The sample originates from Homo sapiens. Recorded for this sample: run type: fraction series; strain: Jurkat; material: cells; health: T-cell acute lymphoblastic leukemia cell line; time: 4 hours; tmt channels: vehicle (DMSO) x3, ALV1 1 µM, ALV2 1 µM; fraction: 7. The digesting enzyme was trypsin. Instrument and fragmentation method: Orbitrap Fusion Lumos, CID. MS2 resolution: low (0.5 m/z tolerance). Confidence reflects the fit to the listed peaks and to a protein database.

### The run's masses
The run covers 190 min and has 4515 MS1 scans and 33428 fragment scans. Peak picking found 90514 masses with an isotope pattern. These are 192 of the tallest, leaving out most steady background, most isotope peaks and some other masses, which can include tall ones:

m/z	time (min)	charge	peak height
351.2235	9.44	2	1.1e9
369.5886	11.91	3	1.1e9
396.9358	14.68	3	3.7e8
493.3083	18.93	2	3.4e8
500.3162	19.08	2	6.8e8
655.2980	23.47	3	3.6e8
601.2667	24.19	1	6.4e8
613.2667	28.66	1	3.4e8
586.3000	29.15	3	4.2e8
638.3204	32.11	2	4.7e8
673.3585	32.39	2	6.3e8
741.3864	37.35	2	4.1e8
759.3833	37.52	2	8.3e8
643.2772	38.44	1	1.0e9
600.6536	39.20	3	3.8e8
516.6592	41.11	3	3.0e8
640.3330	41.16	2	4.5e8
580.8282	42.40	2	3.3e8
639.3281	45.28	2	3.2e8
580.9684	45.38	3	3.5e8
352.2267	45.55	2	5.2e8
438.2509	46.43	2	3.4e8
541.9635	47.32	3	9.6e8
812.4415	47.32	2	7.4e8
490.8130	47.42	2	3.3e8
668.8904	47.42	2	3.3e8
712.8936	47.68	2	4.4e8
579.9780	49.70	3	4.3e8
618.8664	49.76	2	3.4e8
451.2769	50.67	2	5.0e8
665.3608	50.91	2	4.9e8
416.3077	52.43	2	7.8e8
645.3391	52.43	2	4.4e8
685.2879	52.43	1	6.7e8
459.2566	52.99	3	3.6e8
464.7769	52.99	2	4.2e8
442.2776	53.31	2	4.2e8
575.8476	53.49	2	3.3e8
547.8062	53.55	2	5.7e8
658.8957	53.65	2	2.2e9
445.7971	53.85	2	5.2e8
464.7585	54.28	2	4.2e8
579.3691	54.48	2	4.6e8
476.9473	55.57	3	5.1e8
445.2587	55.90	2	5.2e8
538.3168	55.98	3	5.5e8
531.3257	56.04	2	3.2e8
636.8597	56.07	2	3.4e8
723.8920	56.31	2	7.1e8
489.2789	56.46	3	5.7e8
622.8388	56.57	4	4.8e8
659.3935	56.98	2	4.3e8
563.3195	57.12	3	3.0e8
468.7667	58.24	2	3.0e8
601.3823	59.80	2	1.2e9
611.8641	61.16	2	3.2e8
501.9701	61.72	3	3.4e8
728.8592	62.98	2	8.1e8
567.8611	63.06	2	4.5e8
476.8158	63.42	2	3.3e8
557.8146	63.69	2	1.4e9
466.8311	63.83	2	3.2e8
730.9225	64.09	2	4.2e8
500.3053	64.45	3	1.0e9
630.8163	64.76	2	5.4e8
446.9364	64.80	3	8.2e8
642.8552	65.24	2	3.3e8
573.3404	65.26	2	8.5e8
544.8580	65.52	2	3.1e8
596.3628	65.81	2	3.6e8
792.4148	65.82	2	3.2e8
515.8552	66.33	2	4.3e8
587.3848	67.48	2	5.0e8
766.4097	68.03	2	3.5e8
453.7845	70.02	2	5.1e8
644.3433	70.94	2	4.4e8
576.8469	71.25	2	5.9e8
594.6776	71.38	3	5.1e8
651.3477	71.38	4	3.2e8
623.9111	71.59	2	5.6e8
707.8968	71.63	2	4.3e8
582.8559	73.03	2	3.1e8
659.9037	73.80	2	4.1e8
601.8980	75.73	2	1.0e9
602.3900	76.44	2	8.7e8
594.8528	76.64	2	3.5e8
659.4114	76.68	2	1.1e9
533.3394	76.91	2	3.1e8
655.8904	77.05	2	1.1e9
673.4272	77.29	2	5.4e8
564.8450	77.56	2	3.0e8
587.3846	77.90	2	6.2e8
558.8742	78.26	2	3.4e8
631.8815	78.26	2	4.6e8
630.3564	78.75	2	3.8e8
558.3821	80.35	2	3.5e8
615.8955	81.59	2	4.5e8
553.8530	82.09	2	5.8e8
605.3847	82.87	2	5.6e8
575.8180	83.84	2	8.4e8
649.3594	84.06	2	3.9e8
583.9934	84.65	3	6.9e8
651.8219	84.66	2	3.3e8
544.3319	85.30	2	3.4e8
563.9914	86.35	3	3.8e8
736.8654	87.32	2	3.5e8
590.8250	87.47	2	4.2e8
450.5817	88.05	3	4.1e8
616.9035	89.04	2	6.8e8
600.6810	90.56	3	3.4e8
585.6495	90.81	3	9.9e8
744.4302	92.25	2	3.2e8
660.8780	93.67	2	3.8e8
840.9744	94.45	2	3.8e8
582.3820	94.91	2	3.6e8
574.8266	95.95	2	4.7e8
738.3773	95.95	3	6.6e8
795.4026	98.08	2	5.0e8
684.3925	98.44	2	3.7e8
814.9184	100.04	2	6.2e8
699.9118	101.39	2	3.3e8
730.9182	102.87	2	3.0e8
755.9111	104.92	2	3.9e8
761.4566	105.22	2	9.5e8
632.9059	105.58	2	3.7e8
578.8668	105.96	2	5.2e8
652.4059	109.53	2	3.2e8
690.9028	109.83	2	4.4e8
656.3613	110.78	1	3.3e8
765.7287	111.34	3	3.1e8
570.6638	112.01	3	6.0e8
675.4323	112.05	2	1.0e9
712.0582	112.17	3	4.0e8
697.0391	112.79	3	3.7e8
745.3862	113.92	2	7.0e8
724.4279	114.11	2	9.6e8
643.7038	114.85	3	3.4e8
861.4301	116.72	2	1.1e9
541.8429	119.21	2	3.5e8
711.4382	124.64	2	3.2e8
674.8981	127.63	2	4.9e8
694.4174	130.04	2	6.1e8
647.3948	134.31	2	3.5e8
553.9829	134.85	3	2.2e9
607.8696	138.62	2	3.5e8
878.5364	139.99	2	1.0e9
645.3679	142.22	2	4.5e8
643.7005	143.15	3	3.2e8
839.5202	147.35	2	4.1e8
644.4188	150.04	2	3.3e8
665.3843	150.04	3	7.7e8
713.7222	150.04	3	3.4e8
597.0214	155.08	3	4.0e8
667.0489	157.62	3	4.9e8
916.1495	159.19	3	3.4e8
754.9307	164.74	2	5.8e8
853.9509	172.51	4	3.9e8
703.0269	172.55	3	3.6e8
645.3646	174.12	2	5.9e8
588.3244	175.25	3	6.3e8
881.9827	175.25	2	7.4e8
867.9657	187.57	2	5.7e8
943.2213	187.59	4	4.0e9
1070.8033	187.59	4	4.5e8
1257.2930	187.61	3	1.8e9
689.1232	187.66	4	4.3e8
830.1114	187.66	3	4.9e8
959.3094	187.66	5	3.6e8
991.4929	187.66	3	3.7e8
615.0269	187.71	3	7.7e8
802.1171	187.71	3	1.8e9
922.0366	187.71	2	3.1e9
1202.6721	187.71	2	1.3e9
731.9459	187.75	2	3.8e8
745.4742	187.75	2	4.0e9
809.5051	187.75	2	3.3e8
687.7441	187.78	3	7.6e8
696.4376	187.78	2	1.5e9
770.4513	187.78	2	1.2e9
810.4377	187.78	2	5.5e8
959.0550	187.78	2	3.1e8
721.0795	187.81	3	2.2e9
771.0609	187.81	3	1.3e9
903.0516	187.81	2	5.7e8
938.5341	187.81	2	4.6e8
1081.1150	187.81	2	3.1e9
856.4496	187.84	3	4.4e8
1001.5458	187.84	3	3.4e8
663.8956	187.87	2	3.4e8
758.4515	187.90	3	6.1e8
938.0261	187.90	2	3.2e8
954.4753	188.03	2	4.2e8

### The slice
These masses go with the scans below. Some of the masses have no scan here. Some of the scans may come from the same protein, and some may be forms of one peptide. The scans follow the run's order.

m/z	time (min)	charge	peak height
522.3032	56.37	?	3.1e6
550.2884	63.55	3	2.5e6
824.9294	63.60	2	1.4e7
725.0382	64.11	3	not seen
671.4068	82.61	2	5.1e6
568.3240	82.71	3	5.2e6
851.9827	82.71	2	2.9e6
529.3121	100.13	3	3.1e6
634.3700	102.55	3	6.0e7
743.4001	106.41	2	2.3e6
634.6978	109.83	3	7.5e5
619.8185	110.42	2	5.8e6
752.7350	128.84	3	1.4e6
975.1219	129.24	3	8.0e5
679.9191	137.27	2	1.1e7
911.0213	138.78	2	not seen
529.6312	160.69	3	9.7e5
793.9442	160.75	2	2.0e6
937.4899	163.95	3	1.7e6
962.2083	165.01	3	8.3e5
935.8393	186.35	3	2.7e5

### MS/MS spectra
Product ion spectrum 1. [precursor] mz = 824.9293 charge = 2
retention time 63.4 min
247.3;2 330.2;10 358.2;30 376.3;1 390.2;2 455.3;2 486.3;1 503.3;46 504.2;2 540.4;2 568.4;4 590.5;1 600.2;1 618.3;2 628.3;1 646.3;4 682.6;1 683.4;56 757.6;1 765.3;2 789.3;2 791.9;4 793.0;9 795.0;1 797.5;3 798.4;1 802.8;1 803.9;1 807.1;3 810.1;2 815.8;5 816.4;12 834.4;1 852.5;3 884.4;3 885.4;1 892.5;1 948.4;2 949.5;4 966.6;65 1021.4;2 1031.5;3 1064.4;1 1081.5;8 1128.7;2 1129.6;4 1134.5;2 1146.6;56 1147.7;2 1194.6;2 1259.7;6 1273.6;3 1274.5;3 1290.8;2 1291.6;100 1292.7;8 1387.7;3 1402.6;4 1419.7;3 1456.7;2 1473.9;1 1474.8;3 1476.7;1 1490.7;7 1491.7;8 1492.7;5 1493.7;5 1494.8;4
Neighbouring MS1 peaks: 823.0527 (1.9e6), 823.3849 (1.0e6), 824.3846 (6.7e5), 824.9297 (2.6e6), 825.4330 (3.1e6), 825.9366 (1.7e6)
Proposed sequence: (+229.16)-QPIDNSFDIQSR (high, 99%)
Source protein: Mitogen-activated protein kinase kinase kinase 4 (MAP3K4, Q9Y6R4)
Marked peaks:
| m/z | ion |
|---|---|
| 390.2 | y3 +QSR |
| 503.3 | y4 +I |
| 618.3 | y5 +D |
| 852.5 | y7 +SF |
| 966.6 | y8 +N |
| 1081.5 | y9 +D |
| 1194.6 | y10 +I |
| 1291.6 | y11 +P |
| 646.3 | y11++ |
| 358.2 | b1 +(+229.16)-Q |
| 455.3 | b2 +P |
| 568.4 | b3 +I |
| 683.4 | b4 +D |
| 797.5 | b5 +N |
| 884.4 | b6 +S |
| 1031.5 | b7 +F |
| 1146.6 | b8 +D |
| 1259.7 | b9 +I |
| 1387.7 | b10 +Q |
| 1474.8 | b11 +S |
| 949.5 | y8-NH3 |
| 1273.6 | y11-H2O |
| 1274.5 | y11-NH3 |
| 1129.6 | b8-NH3 |
| 330.2 | a1 |
| 504.2 | y4 isotope |
| 798.4 | b5 isotope |
| 885.4 | b6 isotope |
| 1147.7 | b8 isotope |
| 1292.7 | y11 isotope |

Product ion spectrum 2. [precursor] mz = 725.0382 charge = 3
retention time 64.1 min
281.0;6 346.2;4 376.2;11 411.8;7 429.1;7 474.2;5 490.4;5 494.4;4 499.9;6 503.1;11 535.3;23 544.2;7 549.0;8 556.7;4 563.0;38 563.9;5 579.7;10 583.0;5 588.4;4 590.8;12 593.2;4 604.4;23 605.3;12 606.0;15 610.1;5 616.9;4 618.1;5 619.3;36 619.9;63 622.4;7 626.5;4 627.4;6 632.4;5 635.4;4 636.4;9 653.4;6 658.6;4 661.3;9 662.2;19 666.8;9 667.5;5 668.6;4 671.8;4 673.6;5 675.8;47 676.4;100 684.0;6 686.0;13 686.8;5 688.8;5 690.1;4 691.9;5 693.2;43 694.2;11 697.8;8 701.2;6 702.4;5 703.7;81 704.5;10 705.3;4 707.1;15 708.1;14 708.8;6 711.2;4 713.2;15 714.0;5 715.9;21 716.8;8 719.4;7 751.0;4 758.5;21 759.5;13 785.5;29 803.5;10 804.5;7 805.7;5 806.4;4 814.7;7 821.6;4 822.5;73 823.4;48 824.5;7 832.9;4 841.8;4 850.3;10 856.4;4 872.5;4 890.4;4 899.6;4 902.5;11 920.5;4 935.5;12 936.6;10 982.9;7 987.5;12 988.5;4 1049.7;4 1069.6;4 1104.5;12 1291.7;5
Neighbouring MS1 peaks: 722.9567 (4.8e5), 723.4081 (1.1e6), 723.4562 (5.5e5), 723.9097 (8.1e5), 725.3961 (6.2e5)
Proposed sequence: (+229.16)-C(+57.02)VDDHMHLIPTM(+15.99)TK(+229.16) selected as M+1 (fairly high, 95%)
Source protein: Protein FAM136A (FAM136A, Q96C01)
Marked peaks:
| m/z | ion |
|---|---|
| 376.2 | y1 +K(+229.16) |
| 822.5 | y5 |
| 935.5 | y6 +I |
| 604.4 | b3 +(+229.16)-C(+57.02)VD |
| 719.4 | b4 +D |
| 856.4 | b5 +H |
| 987.5 | b6 +M |
| 563.0 | b7++ +H |
| 619.3 | b8++ +L |
| 675.8 | b9++ +I |
| 666.8 | b9-H2O++ |
| 605.3 | b3 isotope |
| 823.4 | y5 isotope |
| 988.5 | b6 isotope |

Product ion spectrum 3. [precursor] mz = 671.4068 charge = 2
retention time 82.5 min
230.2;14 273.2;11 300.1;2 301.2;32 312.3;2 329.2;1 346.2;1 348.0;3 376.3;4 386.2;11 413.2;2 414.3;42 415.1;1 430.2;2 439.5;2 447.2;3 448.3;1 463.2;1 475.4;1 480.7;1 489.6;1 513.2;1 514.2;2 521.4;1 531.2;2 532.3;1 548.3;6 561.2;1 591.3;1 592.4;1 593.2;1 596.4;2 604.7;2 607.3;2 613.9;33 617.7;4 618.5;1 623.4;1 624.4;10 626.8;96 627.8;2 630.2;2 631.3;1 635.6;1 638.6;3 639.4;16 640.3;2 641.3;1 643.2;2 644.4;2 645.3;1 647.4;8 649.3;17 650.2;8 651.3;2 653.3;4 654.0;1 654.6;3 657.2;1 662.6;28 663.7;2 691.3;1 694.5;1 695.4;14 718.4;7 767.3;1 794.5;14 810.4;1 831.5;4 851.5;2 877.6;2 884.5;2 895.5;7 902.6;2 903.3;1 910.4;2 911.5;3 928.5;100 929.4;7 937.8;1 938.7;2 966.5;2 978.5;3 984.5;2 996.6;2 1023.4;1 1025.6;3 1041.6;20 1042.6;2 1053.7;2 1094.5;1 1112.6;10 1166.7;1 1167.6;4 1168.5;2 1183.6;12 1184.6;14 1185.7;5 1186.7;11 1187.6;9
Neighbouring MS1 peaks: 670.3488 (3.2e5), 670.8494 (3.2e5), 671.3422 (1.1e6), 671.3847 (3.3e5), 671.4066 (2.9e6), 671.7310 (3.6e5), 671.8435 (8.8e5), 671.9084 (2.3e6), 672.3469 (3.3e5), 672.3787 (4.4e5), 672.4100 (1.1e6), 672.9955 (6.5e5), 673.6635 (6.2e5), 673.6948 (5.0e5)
Proposed sequence: (+229.16)-ALPLAVTTGNR (high, 99%)
Source protein: SH3 domain and tetratricopeptide repeat-containing protein 1 (SH3TC1, Q8TE82)
Marked peaks:
| m/z | ion |
|---|---|
| 447.2 | y4 |
| 548.3 | y5 +T |
| 647.4 | y6 +V |
| 718.4 | y7 +A |
| 831.5 | y8 +L |
| 928.5 | y9 +P |
| 1041.6 | y10 +L |
| 301.2 | b1 +(+229.16)-A |
| 414.3 | b2 +L |
| 624.4 | b4 +PL |
| 695.4 | b5 +A |
| 794.5 | b6 +V |
| 895.5 | b7 +T |
| 1053.7 | b9 +TG |
| 1167.6 | b10 +N |
| 531.2 | y5-NH3 |
| 910.4 | y9-H2O |
| 911.5 | y9-NH3 |
| 978.5 | b8-H2O |
| 273.2 | a1 |
| 386.2 | a2 |
| 1025.6 | a9 |
| 662.6 | p-H2O++ |
| 415.1 | b2 isotope |
| 929.4 | y9 isotope |
| 1042.6 | y10 isotope |
| 1168.5 | b10 isotope |

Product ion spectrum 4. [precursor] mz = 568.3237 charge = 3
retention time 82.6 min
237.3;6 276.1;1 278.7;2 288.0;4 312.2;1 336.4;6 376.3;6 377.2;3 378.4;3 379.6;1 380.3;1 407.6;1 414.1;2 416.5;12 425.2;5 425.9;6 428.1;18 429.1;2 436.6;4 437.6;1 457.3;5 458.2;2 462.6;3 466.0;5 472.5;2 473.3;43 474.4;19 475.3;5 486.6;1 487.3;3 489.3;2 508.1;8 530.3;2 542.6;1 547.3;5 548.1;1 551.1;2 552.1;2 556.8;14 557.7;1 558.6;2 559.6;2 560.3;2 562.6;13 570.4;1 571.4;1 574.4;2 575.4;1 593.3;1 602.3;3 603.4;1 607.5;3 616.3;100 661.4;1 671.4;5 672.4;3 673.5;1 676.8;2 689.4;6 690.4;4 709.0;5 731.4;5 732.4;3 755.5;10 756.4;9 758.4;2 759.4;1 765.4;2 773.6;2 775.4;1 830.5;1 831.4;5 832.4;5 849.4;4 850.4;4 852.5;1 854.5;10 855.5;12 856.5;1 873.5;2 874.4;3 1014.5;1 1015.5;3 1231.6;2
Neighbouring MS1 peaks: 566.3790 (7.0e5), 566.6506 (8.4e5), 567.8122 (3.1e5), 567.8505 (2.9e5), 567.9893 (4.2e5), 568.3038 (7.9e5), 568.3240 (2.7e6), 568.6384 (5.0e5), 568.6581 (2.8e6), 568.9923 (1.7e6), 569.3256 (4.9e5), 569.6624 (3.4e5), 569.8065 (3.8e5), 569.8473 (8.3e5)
Proposed sequence: (+229.16)-NIIGQVC(+57.02)DTPK(+229.16) (high, 99%)
Source protein: Mitogen-activated protein kinase kinase kinase 4 (MAP3K4, Q9Y6R4)
Marked peaks:
| m/z | ion |
|---|---|
| 376.3 | y1 +K(+229.16) |
| 473.3 | y2 +P |
| 237.3 | y2++ |
| 689.4 | y4 +DT |
| 849.4 | y5 +C(+57.02) |
| 425.2 | y5++ |
| 457.3 | b2 +(+229.16)-NI |
| 755.5 | b5 +IGQ |
| 378.4 | b5++ |
| 854.5 | b6 +V |
| 428.1 | b6++ |
| 616.3 | b9++ +C(+57.02)DT |
| 831.4 | y5-H2O |
| 416.5 | y5-H2O++ or y5-NH3++ |
| 562.6 | p-H2O+++ |
| 458.2 | b2 isotope |

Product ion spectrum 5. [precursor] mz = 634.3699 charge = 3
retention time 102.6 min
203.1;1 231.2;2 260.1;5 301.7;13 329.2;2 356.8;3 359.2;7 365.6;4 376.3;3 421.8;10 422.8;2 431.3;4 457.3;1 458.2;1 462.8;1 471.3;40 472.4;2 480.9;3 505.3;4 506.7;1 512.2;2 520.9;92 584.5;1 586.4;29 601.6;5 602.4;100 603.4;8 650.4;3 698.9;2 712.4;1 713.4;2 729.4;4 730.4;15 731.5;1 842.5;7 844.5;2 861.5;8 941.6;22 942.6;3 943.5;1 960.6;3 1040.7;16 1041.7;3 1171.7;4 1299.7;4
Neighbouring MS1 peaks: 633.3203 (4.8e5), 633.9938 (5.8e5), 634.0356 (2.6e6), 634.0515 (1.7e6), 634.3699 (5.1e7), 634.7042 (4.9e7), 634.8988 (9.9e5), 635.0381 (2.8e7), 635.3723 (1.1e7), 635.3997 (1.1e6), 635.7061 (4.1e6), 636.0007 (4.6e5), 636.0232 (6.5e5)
Proposed sequence: (+229.16)-VSQGQLVVMQPEK(+229.16) (high, 99%)
Source protein: Protein disulfide-isomerase A4 (PDIA4, P13667)
Marked peaks:
| m/z | ion |
|---|---|
| 376.3 | y1 +K(+229.16) |
| 505.3 | y2 +E |
| 602.4 | y3 +P |
| 301.7 | y3++ |
| 730.4 | y4 +Q |
| 861.5 | y5 +M |
| 431.3 | y5++ |
| 960.6 | y6 +V |
| 480.9 | y6++ |
| 329.2 | b1 +(+229.16)-V |
| 729.4 | b5 |
| 842.5 | b6 +L |
| 421.8 | b6++ |
| 941.6 | b7 +V |
| 471.3 | b7++ |
| 1040.7 | b8 +V |
| 520.9 | b8++ |
| 1171.7 | b9 +M |
| 586.4 | b9++ |
| 1299.7 | b10 +Q |
| 650.4 | b10++ |
| 698.9 | b11++ +P |
| 359.2 | y1-NH3 |
| 603.4 | y3 isotope |
| 731.5 | y4 isotope |
| 942.6 | b7 isotope |
| 1041.7 | b8 isotope |

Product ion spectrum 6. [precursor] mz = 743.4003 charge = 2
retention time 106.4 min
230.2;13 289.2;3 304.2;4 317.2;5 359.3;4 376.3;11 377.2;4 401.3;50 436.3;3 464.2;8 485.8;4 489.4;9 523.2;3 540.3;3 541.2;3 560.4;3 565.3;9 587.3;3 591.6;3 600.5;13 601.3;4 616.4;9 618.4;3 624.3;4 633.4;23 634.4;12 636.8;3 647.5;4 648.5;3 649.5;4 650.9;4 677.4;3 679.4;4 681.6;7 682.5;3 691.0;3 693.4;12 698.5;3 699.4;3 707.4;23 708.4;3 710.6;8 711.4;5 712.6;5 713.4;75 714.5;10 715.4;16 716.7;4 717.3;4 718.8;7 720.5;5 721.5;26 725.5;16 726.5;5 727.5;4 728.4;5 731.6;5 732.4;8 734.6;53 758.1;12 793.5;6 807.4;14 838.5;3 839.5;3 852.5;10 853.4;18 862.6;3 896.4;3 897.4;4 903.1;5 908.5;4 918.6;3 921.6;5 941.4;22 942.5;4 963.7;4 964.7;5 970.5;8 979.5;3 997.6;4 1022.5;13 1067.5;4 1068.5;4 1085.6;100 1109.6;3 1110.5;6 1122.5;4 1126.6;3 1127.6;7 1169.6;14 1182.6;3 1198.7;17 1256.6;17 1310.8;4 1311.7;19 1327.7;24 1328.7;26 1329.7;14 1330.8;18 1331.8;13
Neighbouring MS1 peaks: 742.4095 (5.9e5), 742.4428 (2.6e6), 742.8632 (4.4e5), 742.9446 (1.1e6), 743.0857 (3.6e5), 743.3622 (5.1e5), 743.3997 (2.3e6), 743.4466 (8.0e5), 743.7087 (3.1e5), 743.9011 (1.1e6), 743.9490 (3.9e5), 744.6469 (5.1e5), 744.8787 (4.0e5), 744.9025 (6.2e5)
Proposed sequence: (+229.16)-SFTQNYDLLR (high, 99%)
Source protein: Zinc finger protein 496 (ZNF496, Q96IT1)
Marked peaks:
| m/z | ion |
|---|---|
| 401.3 | y3 +LLR |
| 679.4 | y5 +YD |
| 793.5 | y6 +N |
| 921.6 | y7 +Q |
| 1022.5 | y8 +T |
| 1169.6 | y9 +F |
| 317.2 | b1 +(+229.16)-S |
| 464.2 | b2 +F |
| 565.3 | b3 +T |
| 693.4 | b4 +Q |
| 807.4 | b5 +N |
| 970.5 | b6 +Y |
| 1085.6 | b7 +D |
| 1198.7 | b8 +L |
| 1311.7 | b9 +L |
| 1067.5 | b7-H2O |
| 1068.5 | b7-NH3 |
| 289.2 | a1 |
| 436.3 | a2 |
| 734.6 | p-H2O++ |

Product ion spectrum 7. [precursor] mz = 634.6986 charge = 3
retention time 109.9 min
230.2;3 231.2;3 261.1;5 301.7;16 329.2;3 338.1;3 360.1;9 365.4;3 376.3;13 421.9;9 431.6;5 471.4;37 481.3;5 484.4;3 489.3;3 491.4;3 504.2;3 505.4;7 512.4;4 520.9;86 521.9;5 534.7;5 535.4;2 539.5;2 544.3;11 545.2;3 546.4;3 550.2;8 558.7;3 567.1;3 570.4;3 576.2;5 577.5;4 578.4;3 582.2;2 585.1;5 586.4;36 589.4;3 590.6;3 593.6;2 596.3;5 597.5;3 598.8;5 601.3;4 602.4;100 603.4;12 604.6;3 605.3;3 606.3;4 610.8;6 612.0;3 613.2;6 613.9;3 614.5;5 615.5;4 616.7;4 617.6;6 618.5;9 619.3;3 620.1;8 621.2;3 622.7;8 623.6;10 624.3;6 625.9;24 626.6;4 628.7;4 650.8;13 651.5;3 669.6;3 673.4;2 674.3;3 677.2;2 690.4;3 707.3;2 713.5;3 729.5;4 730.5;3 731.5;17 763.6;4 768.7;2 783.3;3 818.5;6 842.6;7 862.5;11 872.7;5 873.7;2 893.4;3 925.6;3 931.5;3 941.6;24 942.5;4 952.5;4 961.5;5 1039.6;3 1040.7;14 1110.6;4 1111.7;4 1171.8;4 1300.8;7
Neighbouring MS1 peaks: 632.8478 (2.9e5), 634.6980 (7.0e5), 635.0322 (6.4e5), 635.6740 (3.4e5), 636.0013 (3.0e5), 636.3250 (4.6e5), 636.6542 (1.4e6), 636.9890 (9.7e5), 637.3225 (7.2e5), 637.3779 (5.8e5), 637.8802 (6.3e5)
Compared with scan 5, this peptide measures about 0.99 Da heavier. The peaks in common include scan 5's b8++, b9, b9++, b10++, y1, y2, y3 and y6++.
Proposed sequence: (+229.16)-VSQGQLVVMQ(+0.98)PEK(+229.16) (high, 99%)
Source protein: Protein disulfide-isomerase A4 (PDIA4, P13667)
Marked peaks:
| m/z | ion |
|---|---|
| 376.3 | y1 +K(+229.16) |
| 505.4 | y2 +E |
| 602.4 | y3 +P |
| 731.5 | y4 +Q(+0.98) |
| 862.5 | y5 +M |
| 961.5 | y6 +V |
| 481.3 | y6++ |
| 329.2 | b1 +(+229.16)-V |
| 544.3 | b3 +SQ |
| 601.3 | b4 +G |
| 729.5 | b5 +Q |
| 842.6 | b6 +L |
| 421.9 | b6++ |
| 941.6 | b7 +V |
| 471.4 | b7++ |
| 1040.7 | b8 +V |
| 520.9 | b8++ |
| 1171.8 | b9 +M |
| 586.4 | b9++ |
| 1300.8 | b10 +Q(+0.98) |
| 650.8 | b10++ |
| 713.5 | y4-H2O |
| 301.7 | y3++ or b4++ |
| 545.2 | b3 isotope |
| 603.4 | y3 isotope |
| 942.5 | b7 isotope |

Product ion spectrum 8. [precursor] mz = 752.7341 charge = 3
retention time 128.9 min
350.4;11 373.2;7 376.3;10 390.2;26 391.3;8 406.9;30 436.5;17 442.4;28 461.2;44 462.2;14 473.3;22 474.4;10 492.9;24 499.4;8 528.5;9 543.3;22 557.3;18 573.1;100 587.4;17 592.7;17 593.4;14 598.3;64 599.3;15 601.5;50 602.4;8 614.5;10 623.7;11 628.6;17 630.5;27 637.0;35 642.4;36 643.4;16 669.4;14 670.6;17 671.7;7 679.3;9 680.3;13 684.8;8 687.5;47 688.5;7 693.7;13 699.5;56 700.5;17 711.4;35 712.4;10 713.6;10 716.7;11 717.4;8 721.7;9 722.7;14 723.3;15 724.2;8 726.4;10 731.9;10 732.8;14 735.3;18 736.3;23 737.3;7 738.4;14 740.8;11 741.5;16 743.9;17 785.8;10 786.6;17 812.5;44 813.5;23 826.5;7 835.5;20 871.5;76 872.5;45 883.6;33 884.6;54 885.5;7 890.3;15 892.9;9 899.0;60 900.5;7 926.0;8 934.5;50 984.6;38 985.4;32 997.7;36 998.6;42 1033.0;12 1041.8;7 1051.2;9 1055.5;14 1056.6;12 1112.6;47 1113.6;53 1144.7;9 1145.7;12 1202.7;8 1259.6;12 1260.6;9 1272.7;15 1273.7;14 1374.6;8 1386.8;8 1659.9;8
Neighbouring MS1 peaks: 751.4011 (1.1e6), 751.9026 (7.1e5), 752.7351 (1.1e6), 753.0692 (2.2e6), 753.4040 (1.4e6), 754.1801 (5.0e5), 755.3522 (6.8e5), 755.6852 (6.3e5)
Proposed sequence: (+229.16)-NQAVGLANFGALC(+57.02)LHAGASR (high, 99%)
Source protein: SH3 domain and tetratricopeptide repeat-containing protein 1 (SH3TC1, Q8TE82)
Marked peaks:
| m/z | ion |
|---|---|
| 390.2 | y4 |
| 461.2 | y5 +A |
| 598.3 | y6 +H |
| 711.4 | y7 +L |
| 871.5 | y8 +C(+57.02) |
| 984.6 | y9 +L |
| 492.9 | y9++ |
| 1055.5 | y10 +A |
| 528.5 | y10++ |
| 1112.6 | y11 +G |
| 1259.6 | y12 +F |
| 630.5 | y12++ |
| 687.5 | y13++ +N |
| 892.9 | y18++ |
| 543.3 | b3 +(+229.16)-NQA |
| 642.4 | b4 +V |
| 699.5 | b5 +G |
| 812.5 | b6 +L |
| 406.9 | b6++ |
| 883.6 | b7 +A |
| 997.7 | b8 +N |
| 499.4 | b8++ |
| 1144.7 | b9 +F |
| 601.5 | b10++ +G |
| 1272.7 | b11 +A |
| 637.0 | b11++ |
| 693.7 | b12++ +L |
| 1041.8 | b19++ |
| 373.2 | y4-NH3 |
| 391.3 | y4 isotope |
| 462.2 | y5 isotope |
| 599.3 | y6 isotope |
| 643.4 | b4 isotope |
| 700.5 | b5 isotope |
| 712.4 | y7 isotope |
| 813.5 | b6 isotope |
| 872.5 | y8 isotope |
| 1260.6 | y12 isotope |
| 1273.7 | b11 isotope |

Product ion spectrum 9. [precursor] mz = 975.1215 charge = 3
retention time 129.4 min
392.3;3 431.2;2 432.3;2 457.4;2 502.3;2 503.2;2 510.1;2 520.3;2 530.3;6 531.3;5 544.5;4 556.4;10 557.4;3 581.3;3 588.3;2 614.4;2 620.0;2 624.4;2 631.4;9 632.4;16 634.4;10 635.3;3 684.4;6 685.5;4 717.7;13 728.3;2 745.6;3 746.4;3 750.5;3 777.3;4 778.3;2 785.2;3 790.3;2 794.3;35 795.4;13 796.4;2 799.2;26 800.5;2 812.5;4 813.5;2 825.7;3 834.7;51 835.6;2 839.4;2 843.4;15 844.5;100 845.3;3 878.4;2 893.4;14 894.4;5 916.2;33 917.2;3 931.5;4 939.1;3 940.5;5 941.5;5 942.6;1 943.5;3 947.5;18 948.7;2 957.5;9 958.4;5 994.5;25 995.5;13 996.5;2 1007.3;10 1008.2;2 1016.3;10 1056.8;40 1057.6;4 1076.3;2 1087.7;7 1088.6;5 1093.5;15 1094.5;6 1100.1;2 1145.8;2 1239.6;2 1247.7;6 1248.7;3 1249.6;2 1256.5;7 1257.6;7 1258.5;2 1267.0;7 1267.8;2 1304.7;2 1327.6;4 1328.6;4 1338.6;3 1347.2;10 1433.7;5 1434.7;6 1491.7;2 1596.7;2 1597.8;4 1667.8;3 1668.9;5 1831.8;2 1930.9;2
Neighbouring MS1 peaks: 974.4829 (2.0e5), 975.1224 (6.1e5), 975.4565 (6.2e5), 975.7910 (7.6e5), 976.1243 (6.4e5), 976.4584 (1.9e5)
Proposed sequence: (+229.16)-NIVQQQFC(+57.02)GEYAYVTVC(+57.02)NQC(+57.02)GR (high, 99%)
Source protein: Ubiquitin carboxyl-terminal hydrolase 48 (USP48, Q86UV5)
Marked peaks:
| m/z | ion |
|---|---|
| 392.3 | y3 +C(+57.02)GR |
| 520.3 | y4 +Q |
| 634.4 | y5 +N |
| 794.3 | y6 +C(+57.02) |
| 893.4 | y7 +V |
| 994.5 | y8 +T |
| 1093.5 | y9 +V |
| 1256.5 | y10 +Y |
| 1327.6 | y11 +A |
| 457.4 | b2 +(+229.16)-NI |
| 556.4 | b3 +V |
| 684.4 | b4 +Q |
| 812.5 | b5 +Q |
| 940.5 | b6 +Q |
| 1087.7 | b7 +F |
| 1247.7 | b8 +C(+57.02) |
| 1304.7 | b9 +G |
| 1433.7 | b10 +E |
| 717.7 | b10++ |
| 1596.7 | b11 +Y |
| 799.2 | b11++ |
| 1667.8 | b12 +A |
| 834.7 | b12++ |
| 916.2 | b13++ +Y |
| 1016.3 | b15++ +VT |
| 777.3 | y6-NH3 |
| 1007.3 | b15-H2O++ |
| 1056.8 | y17++ or b16-H2O++ |
| 557.4 | b3 isotope |
| 635.3 | y5 isotope |
| 778.3 | y6-NH3 isotope |
| 795.4 | y6 isotope |
| 813.5 | b5 isotope |
| 894.4 | y7 isotope |
| 995.5 | y8 isotope |
| 1088.6 | b7 isotope |
| 1094.5 | y9 isotope |
| 1248.7 | b8 isotope |

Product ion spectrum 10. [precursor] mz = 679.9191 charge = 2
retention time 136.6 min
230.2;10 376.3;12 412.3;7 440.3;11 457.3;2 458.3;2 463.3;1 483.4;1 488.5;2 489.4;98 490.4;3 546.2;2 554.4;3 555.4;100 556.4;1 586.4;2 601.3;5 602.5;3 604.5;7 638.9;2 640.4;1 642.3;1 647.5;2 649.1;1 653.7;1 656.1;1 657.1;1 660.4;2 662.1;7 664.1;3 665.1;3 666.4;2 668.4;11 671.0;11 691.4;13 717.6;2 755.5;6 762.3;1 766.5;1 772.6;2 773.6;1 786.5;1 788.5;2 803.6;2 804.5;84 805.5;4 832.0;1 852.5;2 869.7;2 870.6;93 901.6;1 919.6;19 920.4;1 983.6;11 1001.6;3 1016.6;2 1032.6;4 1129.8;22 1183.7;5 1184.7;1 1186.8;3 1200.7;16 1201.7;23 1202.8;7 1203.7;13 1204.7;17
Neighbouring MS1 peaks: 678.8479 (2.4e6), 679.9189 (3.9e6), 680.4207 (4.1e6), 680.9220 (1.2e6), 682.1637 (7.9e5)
Proposed sequence: (+229.16)-PIDLSDLK(+229.16) (high, 99%)
Source protein: Mapk-regulated corepressor-interacting protein 1 (MCRIP1, C9JLW8)
Marked peaks:
| m/z | ion |
|---|---|
| 376.3 | y1 +K(+229.16) |
| 489.4 | y2 +L |
| 604.5 | y3 +D |
| 691.4 | y4 +S |
| 804.5 | y5 +L |
| 919.6 | y6 +D |
| 1032.6 | y7 +I |
| 440.3 | b2 +(+229.16)-PI |
| 555.4 | b3 +D |
| 668.4 | b4 +L |
| 755.5 | b5 +S |
| 870.6 | b6 +D |
| 983.6 | b7 +L |
| 852.5 | b6-H2O |
| 412.3 | a2 |
| 671.0 | p-H2O++ |
| 490.4 | y2 isotope |
| 556.4 | b3 isotope |
| 805.5 | y5 isotope |
| 920.4 | y6 isotope |

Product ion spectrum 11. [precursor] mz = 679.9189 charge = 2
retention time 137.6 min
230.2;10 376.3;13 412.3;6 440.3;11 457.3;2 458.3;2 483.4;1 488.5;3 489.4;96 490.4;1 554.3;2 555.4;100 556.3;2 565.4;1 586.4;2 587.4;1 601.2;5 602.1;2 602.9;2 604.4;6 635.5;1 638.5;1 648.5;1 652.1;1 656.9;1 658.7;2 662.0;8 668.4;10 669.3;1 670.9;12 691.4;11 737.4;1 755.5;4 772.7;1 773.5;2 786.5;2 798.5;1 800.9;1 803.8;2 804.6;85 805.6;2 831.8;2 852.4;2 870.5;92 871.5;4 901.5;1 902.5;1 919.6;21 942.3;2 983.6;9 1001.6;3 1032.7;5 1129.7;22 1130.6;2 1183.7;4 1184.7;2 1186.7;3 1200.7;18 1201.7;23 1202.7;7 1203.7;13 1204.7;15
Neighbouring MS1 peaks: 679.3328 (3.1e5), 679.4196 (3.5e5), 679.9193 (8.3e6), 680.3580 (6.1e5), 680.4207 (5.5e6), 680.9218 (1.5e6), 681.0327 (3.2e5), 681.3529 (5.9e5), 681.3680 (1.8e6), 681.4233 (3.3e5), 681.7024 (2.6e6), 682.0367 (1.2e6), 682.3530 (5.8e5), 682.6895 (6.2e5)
Same precursor as scan 10. Shared peaks include scan 10's b7, y1, y2, y3, y4, y5, y6 and y7.
Proposed sequence: (+229.16)-PIDLSDLK(+229.16) (high, 99%)
Source protein: Mapk-regulated corepressor-interacting protein 1 (MCRIP1, C9JLW8)
Marked peaks:
| m/z | ion |
|---|---|
| 376.3 | y1 +K(+229.16) |
| 489.4 | y2 +L |
| 604.4 | y3 +D |
| 691.4 | y4 +S |
| 804.6 | y5 +L |
| 919.6 | y6 +D |
| 1032.7 | y7 +I |
| 440.3 | b2 +(+229.16)-PI |
| 555.4 | b3 +D |
| 668.4 | b4 +L |
| 755.5 | b5 +S |
| 870.5 | b6 +D |
| 983.6 | b7 +L |
| 786.5 | y5-H2O |
| 852.4 | b6-H2O |
| 412.3 | a2 |
| 670.9 | p-H2O++ |
| 490.4 | y2 isotope |
| 556.3 | b3 isotope |
| 669.3 | b4 isotope |
| 805.6 | y5 isotope |
| 871.5 | b6 isotope |

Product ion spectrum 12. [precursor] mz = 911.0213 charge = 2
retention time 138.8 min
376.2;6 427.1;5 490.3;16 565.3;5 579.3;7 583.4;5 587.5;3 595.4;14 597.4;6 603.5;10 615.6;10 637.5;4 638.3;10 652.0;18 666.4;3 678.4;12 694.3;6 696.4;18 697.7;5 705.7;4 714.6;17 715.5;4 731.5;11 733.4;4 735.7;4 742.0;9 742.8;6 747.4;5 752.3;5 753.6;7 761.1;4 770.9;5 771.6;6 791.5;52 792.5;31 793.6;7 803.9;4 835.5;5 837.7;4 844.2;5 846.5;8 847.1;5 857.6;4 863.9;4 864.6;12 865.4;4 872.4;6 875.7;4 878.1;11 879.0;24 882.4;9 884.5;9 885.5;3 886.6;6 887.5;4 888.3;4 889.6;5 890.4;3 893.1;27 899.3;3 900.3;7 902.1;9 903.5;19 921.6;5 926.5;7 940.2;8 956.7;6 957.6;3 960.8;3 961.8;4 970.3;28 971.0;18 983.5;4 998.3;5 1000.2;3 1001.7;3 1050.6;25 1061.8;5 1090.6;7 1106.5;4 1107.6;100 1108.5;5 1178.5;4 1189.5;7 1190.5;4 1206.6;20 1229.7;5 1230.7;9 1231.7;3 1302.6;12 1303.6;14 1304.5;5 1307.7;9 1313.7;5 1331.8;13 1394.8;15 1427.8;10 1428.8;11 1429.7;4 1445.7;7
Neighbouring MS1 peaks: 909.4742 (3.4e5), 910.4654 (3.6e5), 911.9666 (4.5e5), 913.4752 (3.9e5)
Proposed sequence: LTIVSTVGFGDQINK(+229.16) (high, 99%)
Source protein: Septin-6 (SEPTIN6, Q14141)
Marked peaks:
| m/z | ion |
|---|---|
| 376.2 | y1 +K(+229.16) |
| 490.3 | y2 +N |
| 603.5 | y3 +I |
| 731.5 | y4 +Q |
| 846.5 | y5 +D |
| 903.5 | y6 +G |
| 1050.6 | y7 +F |
| 1107.6 | y8 +G |
| 1206.6 | y9 +V |
| 1307.7 | y10 +T |
| 1394.8 | y11 +S |
| 747.4 | y12++ +V |
| 803.9 | y13++ +I |
| 771.6 | b8 |
| 1331.8 | b13 |
| 1445.7 | b14 +N |
| 597.4 | b6-H2O |
| 696.4 | b7-H2O |
| 1313.7 | b13-H2O |
| 1427.8 | b14-H2O |
| 1428.8 | b14-NH3 |
| 587.5 | a6 |
| 902.1 | p-H2O++ |
| 1108.5 | y8 isotope |
| 1429.7 | b14-NH3 isotope |

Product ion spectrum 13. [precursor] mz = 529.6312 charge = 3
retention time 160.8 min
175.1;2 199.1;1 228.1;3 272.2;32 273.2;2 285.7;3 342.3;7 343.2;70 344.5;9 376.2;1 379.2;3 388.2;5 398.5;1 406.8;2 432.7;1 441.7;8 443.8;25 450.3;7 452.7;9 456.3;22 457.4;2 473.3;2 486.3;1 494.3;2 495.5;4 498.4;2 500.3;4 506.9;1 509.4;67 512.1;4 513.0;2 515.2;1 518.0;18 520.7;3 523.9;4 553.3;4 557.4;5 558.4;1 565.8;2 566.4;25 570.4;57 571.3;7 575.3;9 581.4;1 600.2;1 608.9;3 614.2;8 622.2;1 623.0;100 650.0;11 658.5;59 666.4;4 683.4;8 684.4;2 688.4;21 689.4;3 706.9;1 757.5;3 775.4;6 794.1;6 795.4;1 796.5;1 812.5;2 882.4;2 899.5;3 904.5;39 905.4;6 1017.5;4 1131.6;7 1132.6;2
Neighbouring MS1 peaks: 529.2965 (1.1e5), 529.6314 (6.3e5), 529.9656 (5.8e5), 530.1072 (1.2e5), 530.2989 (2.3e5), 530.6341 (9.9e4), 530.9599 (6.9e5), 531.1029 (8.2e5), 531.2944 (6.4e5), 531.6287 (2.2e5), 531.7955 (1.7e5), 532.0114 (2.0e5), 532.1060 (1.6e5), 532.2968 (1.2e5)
Proposed sequence: (+229.16)-VDMLSEINIAPR (high, 99%)
Source protein: CCR4-NOT transcription complex subunit 1 (CNOT1, A5YKK6)
Marked peaks:
| m/z | ion |
|---|---|
| 175.1 | y1 +R |
| 272.2 | y2 +P |
| 343.2 | y3 +A |
| 456.3 | y4 +I |
| 570.4 | y5 +N |
| 285.7 | y5++ |
| 683.4 | y6 +I |
| 342.3 | y6++ |
| 812.5 | y7 +E |
| 406.8 | y7++ |
| 899.5 | y8 +S |
| 450.3 | y8++ |
| 575.3 | b3 +(+229.16)-VDM |
| 688.4 | b4 +L |
| 775.4 | b5 +S |
| 904.5 | b6 +E |
| 452.7 | b6++ |
| 1017.5 | b7 +I |
| 509.4 | b7++ |
| 1131.6 | b8 +N |
| 566.4 | b8++ |
| 623.0 | b9++ +I |
| 658.5 | b10++ +A |
| 553.3 | y5-NH3 |
| 666.4 | y6-NH3 |
| 882.4 | y8-NH3 |
| 757.5 | b5-H2O |
| 443.8 | b6-H2O++ |
| 500.3 | b7-H2O++ |
| 457.4 | y4 isotope |
| 571.3 | y5 isotope |
| 684.4 | y6 isotope |
| 689.4 | b4 isotope |
| 905.4 | b6 isotope |
| 1132.6 | b8 isotope |

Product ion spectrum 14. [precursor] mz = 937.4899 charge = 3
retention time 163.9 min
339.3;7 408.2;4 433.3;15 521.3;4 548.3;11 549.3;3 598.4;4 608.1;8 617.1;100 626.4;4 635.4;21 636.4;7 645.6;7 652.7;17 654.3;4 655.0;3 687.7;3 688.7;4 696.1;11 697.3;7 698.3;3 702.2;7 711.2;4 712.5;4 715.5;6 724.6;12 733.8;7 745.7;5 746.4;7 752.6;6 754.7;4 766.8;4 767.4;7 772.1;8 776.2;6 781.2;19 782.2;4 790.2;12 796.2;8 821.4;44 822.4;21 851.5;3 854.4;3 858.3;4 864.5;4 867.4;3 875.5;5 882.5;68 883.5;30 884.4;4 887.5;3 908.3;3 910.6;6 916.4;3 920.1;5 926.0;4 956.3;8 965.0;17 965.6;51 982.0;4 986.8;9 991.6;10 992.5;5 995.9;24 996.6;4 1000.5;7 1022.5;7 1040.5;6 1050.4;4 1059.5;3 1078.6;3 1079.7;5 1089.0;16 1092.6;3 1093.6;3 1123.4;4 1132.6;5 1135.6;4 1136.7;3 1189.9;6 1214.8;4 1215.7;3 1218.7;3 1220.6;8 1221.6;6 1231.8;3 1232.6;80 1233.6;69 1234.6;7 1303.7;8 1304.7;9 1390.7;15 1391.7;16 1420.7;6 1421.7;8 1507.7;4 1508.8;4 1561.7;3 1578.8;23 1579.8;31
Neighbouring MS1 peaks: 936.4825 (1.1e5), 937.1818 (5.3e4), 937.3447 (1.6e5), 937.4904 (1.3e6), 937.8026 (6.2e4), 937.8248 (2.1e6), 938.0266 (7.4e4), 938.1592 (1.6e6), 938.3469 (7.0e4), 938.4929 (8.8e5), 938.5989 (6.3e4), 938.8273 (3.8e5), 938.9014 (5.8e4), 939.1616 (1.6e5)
Proposed sequence: THSGLTDGIPLQSISAPGSGIWSDGK(+229.16) (high, 99%)
Source protein: CCR4-NOT transcription complex subunit 1 (CNOT1, A5YKK6)
Marked peaks:
| m/z | ion |
|---|---|
| 433.3 | y2 +GK(+229.16) |
| 548.3 | y3 +D |
| 635.4 | y4 +S |
| 821.4 | y5 +W |
| 991.6 | y7 +GI |
| 1078.6 | y8 +S |
| 1135.6 | y9 +G |
| 1232.6 | y10 +P |
| 617.1 | y10++ |
| 1303.7 | y11 +A |
| 652.7 | y11++ |
| 1390.7 | y12 +S |
| 696.1 | y12++ |
| 752.6 | y13++ +I |
| 965.0 | y17++ |
| 882.5 | b9 |
| 1092.6 | b11 +PL |
| 1220.6 | b12 +Q |
| 1420.7 | b14 +SI |
| 1507.7 | b15 +S |
| 1578.8 | b16 +A |
| 790.2 | b16++ |
| 910.6 | b19++ +PGS |
| 995.9 | b21++ +GI |
| 1089.0 | b22++ +W |
| 864.5 | b9-H2O |
| 781.2 | b16-H2O++ |
| 986.8 | b21-H2O++ or b21-NH3++ |
| 549.3 | y3 isotope |
| 636.4 | y4 isotope |
| 822.4 | y5 isotope |
| 883.5 | b9 isotope |
| 992.5 | y7 isotope |
| 1136.7 | y9 isotope |
| 1221.6 | b12 isotope |
| 1233.6 | y10 isotope |
| 1391.7 | y12 isotope |
| 1508.8 | b15 isotope |

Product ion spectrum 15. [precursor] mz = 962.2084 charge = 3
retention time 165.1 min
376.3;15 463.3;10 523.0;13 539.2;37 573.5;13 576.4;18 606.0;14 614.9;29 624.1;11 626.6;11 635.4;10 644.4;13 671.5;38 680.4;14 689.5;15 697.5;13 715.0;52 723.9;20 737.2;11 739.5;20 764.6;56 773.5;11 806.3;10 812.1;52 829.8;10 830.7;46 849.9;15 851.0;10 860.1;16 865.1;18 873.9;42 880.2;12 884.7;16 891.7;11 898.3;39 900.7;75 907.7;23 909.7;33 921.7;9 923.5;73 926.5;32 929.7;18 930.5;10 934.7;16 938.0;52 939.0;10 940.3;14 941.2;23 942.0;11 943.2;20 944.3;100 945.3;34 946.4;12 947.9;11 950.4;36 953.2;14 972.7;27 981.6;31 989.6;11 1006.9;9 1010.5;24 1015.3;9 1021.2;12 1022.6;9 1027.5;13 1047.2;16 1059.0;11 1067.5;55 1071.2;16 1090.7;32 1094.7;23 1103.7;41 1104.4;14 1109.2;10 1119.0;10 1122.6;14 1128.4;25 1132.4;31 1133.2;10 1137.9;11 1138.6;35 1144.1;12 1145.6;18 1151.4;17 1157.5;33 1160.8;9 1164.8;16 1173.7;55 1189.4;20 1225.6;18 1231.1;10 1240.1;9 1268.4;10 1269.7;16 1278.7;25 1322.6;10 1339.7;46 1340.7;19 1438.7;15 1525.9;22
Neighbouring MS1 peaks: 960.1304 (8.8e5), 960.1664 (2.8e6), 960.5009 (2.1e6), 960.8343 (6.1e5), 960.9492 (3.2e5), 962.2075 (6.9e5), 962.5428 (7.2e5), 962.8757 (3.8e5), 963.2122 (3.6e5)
Proposed sequence: (+229.16)-GILILPAHTTLSVNSAGSPESAPLGPR (high, 99%)
Source protein: Telomerase-binding protein EST1A (SMG6, Q86US8)
Marked peaks:
| m/z | ion |
|---|---|
| 539.2 | y5 |
| 697.5 | y7 +SA |
| 923.5 | y9 +PE |
| 1010.5 | y10 +S |
| 1067.5 | y11 +G |
| 1138.6 | y12 +A |
| 1225.6 | y13 +S |
| 1339.7 | y14 +N |
| 1438.7 | y15 +V |
| 1525.9 | y16 +S |
| 989.6 | y20++ |
| 739.5 | b5 |
| 907.7 | b7 +PA |
| 523.0 | b8++ +H |
| 1145.6 | b9 +T |
| 573.5 | b9++ |
| 624.1 | b10++ +T |
| 723.9 | b12++ +LS |
| 773.5 | b13++ +V |
| 830.7 | b14++ +N |
| 873.9 | b15++ +S |
| 909.7 | b16++ +A |
| 938.0 | b17++ +G |
| 981.6 | b18++ +S |
| 1094.7 | b20++ +PE |
| 1173.7 | b22++ +SA |
| 1278.7 | b24++ +PL |
| 764.6 | b13-H2O++ |
| 865.1 | b15-H2O++ |
| 900.7 | b16-H2O++ |
| 972.7 | b18-H2O++ |
| 1021.2 | b19-H2O++ |
| 1164.8 | b22-H2O++ |
| 680.4 | b11++ or y7-NH3 |
| 1340.7 | y14 isotope |

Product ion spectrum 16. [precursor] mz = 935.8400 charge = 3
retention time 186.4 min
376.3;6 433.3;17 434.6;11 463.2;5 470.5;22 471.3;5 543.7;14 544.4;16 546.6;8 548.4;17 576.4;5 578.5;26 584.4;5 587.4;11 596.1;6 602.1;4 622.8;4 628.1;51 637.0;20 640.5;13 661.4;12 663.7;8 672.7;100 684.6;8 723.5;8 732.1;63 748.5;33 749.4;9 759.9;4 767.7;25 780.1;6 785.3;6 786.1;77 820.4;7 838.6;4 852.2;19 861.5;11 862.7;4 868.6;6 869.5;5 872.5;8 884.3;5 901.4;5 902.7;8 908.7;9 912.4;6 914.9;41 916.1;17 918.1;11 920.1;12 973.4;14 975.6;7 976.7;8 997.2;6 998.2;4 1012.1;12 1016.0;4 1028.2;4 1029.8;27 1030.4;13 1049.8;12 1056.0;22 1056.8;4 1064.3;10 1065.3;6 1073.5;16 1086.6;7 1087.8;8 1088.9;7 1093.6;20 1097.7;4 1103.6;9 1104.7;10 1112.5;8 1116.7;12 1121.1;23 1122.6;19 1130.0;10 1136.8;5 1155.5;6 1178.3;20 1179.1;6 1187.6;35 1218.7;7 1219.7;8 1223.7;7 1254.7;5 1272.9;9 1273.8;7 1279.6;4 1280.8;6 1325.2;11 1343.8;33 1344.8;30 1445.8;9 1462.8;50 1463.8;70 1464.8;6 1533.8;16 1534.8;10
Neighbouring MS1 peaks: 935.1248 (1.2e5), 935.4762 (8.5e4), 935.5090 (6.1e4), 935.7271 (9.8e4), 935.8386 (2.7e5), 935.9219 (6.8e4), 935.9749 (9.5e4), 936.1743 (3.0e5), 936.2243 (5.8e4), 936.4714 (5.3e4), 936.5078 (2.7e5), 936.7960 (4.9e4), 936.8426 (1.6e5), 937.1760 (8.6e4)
Proposed sequence: (+229.16)-IQIM(+15.99)HAFSVAPFDQNLSIDGK(+229.16) (high, 99%)
Source protein: Ubiquitin carboxyl-terminal hydrolase 48 (USP48, Q86UV5)
Marked peaks:
| m/z | ion |
|---|---|
| 376.3 | y1 +K(+229.16) |
| 433.3 | y2 +G |
| 548.4 | y3 +D |
| 661.4 | y4 +I |
| 748.5 | y5 +S |
| 861.5 | y6 +L |
| 975.6 | y7 +N |
| 1103.6 | y8 +Q |
| 1218.7 | y9 +D |
| 1462.8 | y11 +PF |
| 732.1 | y11++ |
| 1533.8 | y12 +A |
| 767.7 | y12++ |
| 471.3 | b2 +(+229.16)-IQ |
| 584.4 | b3 +I |
| 868.6 | b5 +M(+15.99)H |
| 470.5 | b6++ +A |
| 587.4 | b8++ +FS |
| 1272.9 | b9 +V |
| 637.0 | b9++ |
| 1343.8 | b10 +A |
| 672.7 | b10++ |
| 852.2 | b13++ +PFD |
| 973.4 | b15++ +QN |
| 1029.8 | b16++ +L |
| 1073.5 | b17++ +S |
| 1130.0 | b18++ +I |
| 1187.6 | b19++ +D |
| 1445.8 | y11-NH3 |
| 1254.7 | b9-H2O |
| 1178.3 | b19-H2O++ |
| 749.4 | y5 isotope |
| 862.7 | y6 isotope |
| 1273.8 | b9 isotope |
| 1344.8 | b10 isotope |
| 1534.8 | y12 isotope |

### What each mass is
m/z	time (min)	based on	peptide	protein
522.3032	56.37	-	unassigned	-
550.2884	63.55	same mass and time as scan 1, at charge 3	(+229.16)-QPIDNSFDIQSR	MAP3K4
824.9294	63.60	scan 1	(+229.16)-QPIDNSFDIQSR	MAP3K4
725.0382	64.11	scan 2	(+229.16)-C(+57.02)VDDHMHLIPTM(+15.99)TK(+229.16) selected as M+1	FAM136A
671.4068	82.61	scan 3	(+229.16)-ALPLAVTTGNR	SH3TC1
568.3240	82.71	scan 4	(+229.16)-NIIGQVC(+57.02)DTPK(+229.16)	MAP3K4
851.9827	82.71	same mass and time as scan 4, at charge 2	(+229.16)-NIIGQVC(+57.02)DTPK(+229.16)	MAP3K4
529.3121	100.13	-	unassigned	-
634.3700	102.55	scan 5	(+229.16)-VSQGQLVVMQPEK(+229.16)	PDIA4
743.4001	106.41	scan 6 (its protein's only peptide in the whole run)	(+229.16)-SFTQNYDLLR	ZNF496 (rests on one peptide)
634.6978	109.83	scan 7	(+229.16)-VSQGQLVVMQ(+0.98)PEK(+229.16)	PDIA4
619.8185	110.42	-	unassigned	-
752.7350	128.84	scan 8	(+229.16)-NQAVGLANFGALC(+57.02)LHAGASR	SH3TC1
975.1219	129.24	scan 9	(+229.16)-NIVQQQFC(+57.02)GEYAYVTVC(+57.02)NQC(+57.02)GR	USP48
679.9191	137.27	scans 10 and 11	(+229.16)-PIDLSDLK(+229.16)	MCRIP1
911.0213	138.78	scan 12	LTIVSTVGFGDQINK(+229.16)	SEPTIN6
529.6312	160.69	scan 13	(+229.16)-VDMLSEINIAPR	CNOT1
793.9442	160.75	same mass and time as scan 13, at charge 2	(+229.16)-VDMLSEINIAPR	CNOT1
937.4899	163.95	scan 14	THSGLTDGIPLQSISAPGSGIWSDGK(+229.16)	CNOT1
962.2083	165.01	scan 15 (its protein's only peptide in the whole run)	(+229.16)-GILILPAHTTLSVNSAGSPESAPLGPR	SMG6 (rests on one peptide)
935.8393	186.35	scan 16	(+229.16)-IQIM(+15.99)HAFSVAPFDQNLSIDGK(+229.16)	USP48

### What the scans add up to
- Scans 1 and 4: 2 peptides of Mitogen-activated protein kinase kinase kinase 4 (MAP3K4, Q9Y6R4). These scans cover residues 476-487 and 1316-1326 of its 1608 residues.
- Scans 3 and 8: 2 peptides of SH3 domain and tetratricopeptide repeat-containing protein 1 (SH3TC1, Q8TE82). These scans cover residues 901-920 and 1138-1148 of its 1336 residues.
- Scans 9 and 16: 2 peptides of Ubiquitin carboxyl-terminal hydrolase 48 (USP48, Q86UV5). These scans cover residues 207-228 and 960-980 of its 1035 residues.
- Scans 13 and 14: 2 peptides of CCR4-NOT transcription complex subunit 1 (CNOT1, A5YKK6). These scans cover residues 300-325 and 2152-2163 of its 2376 residues.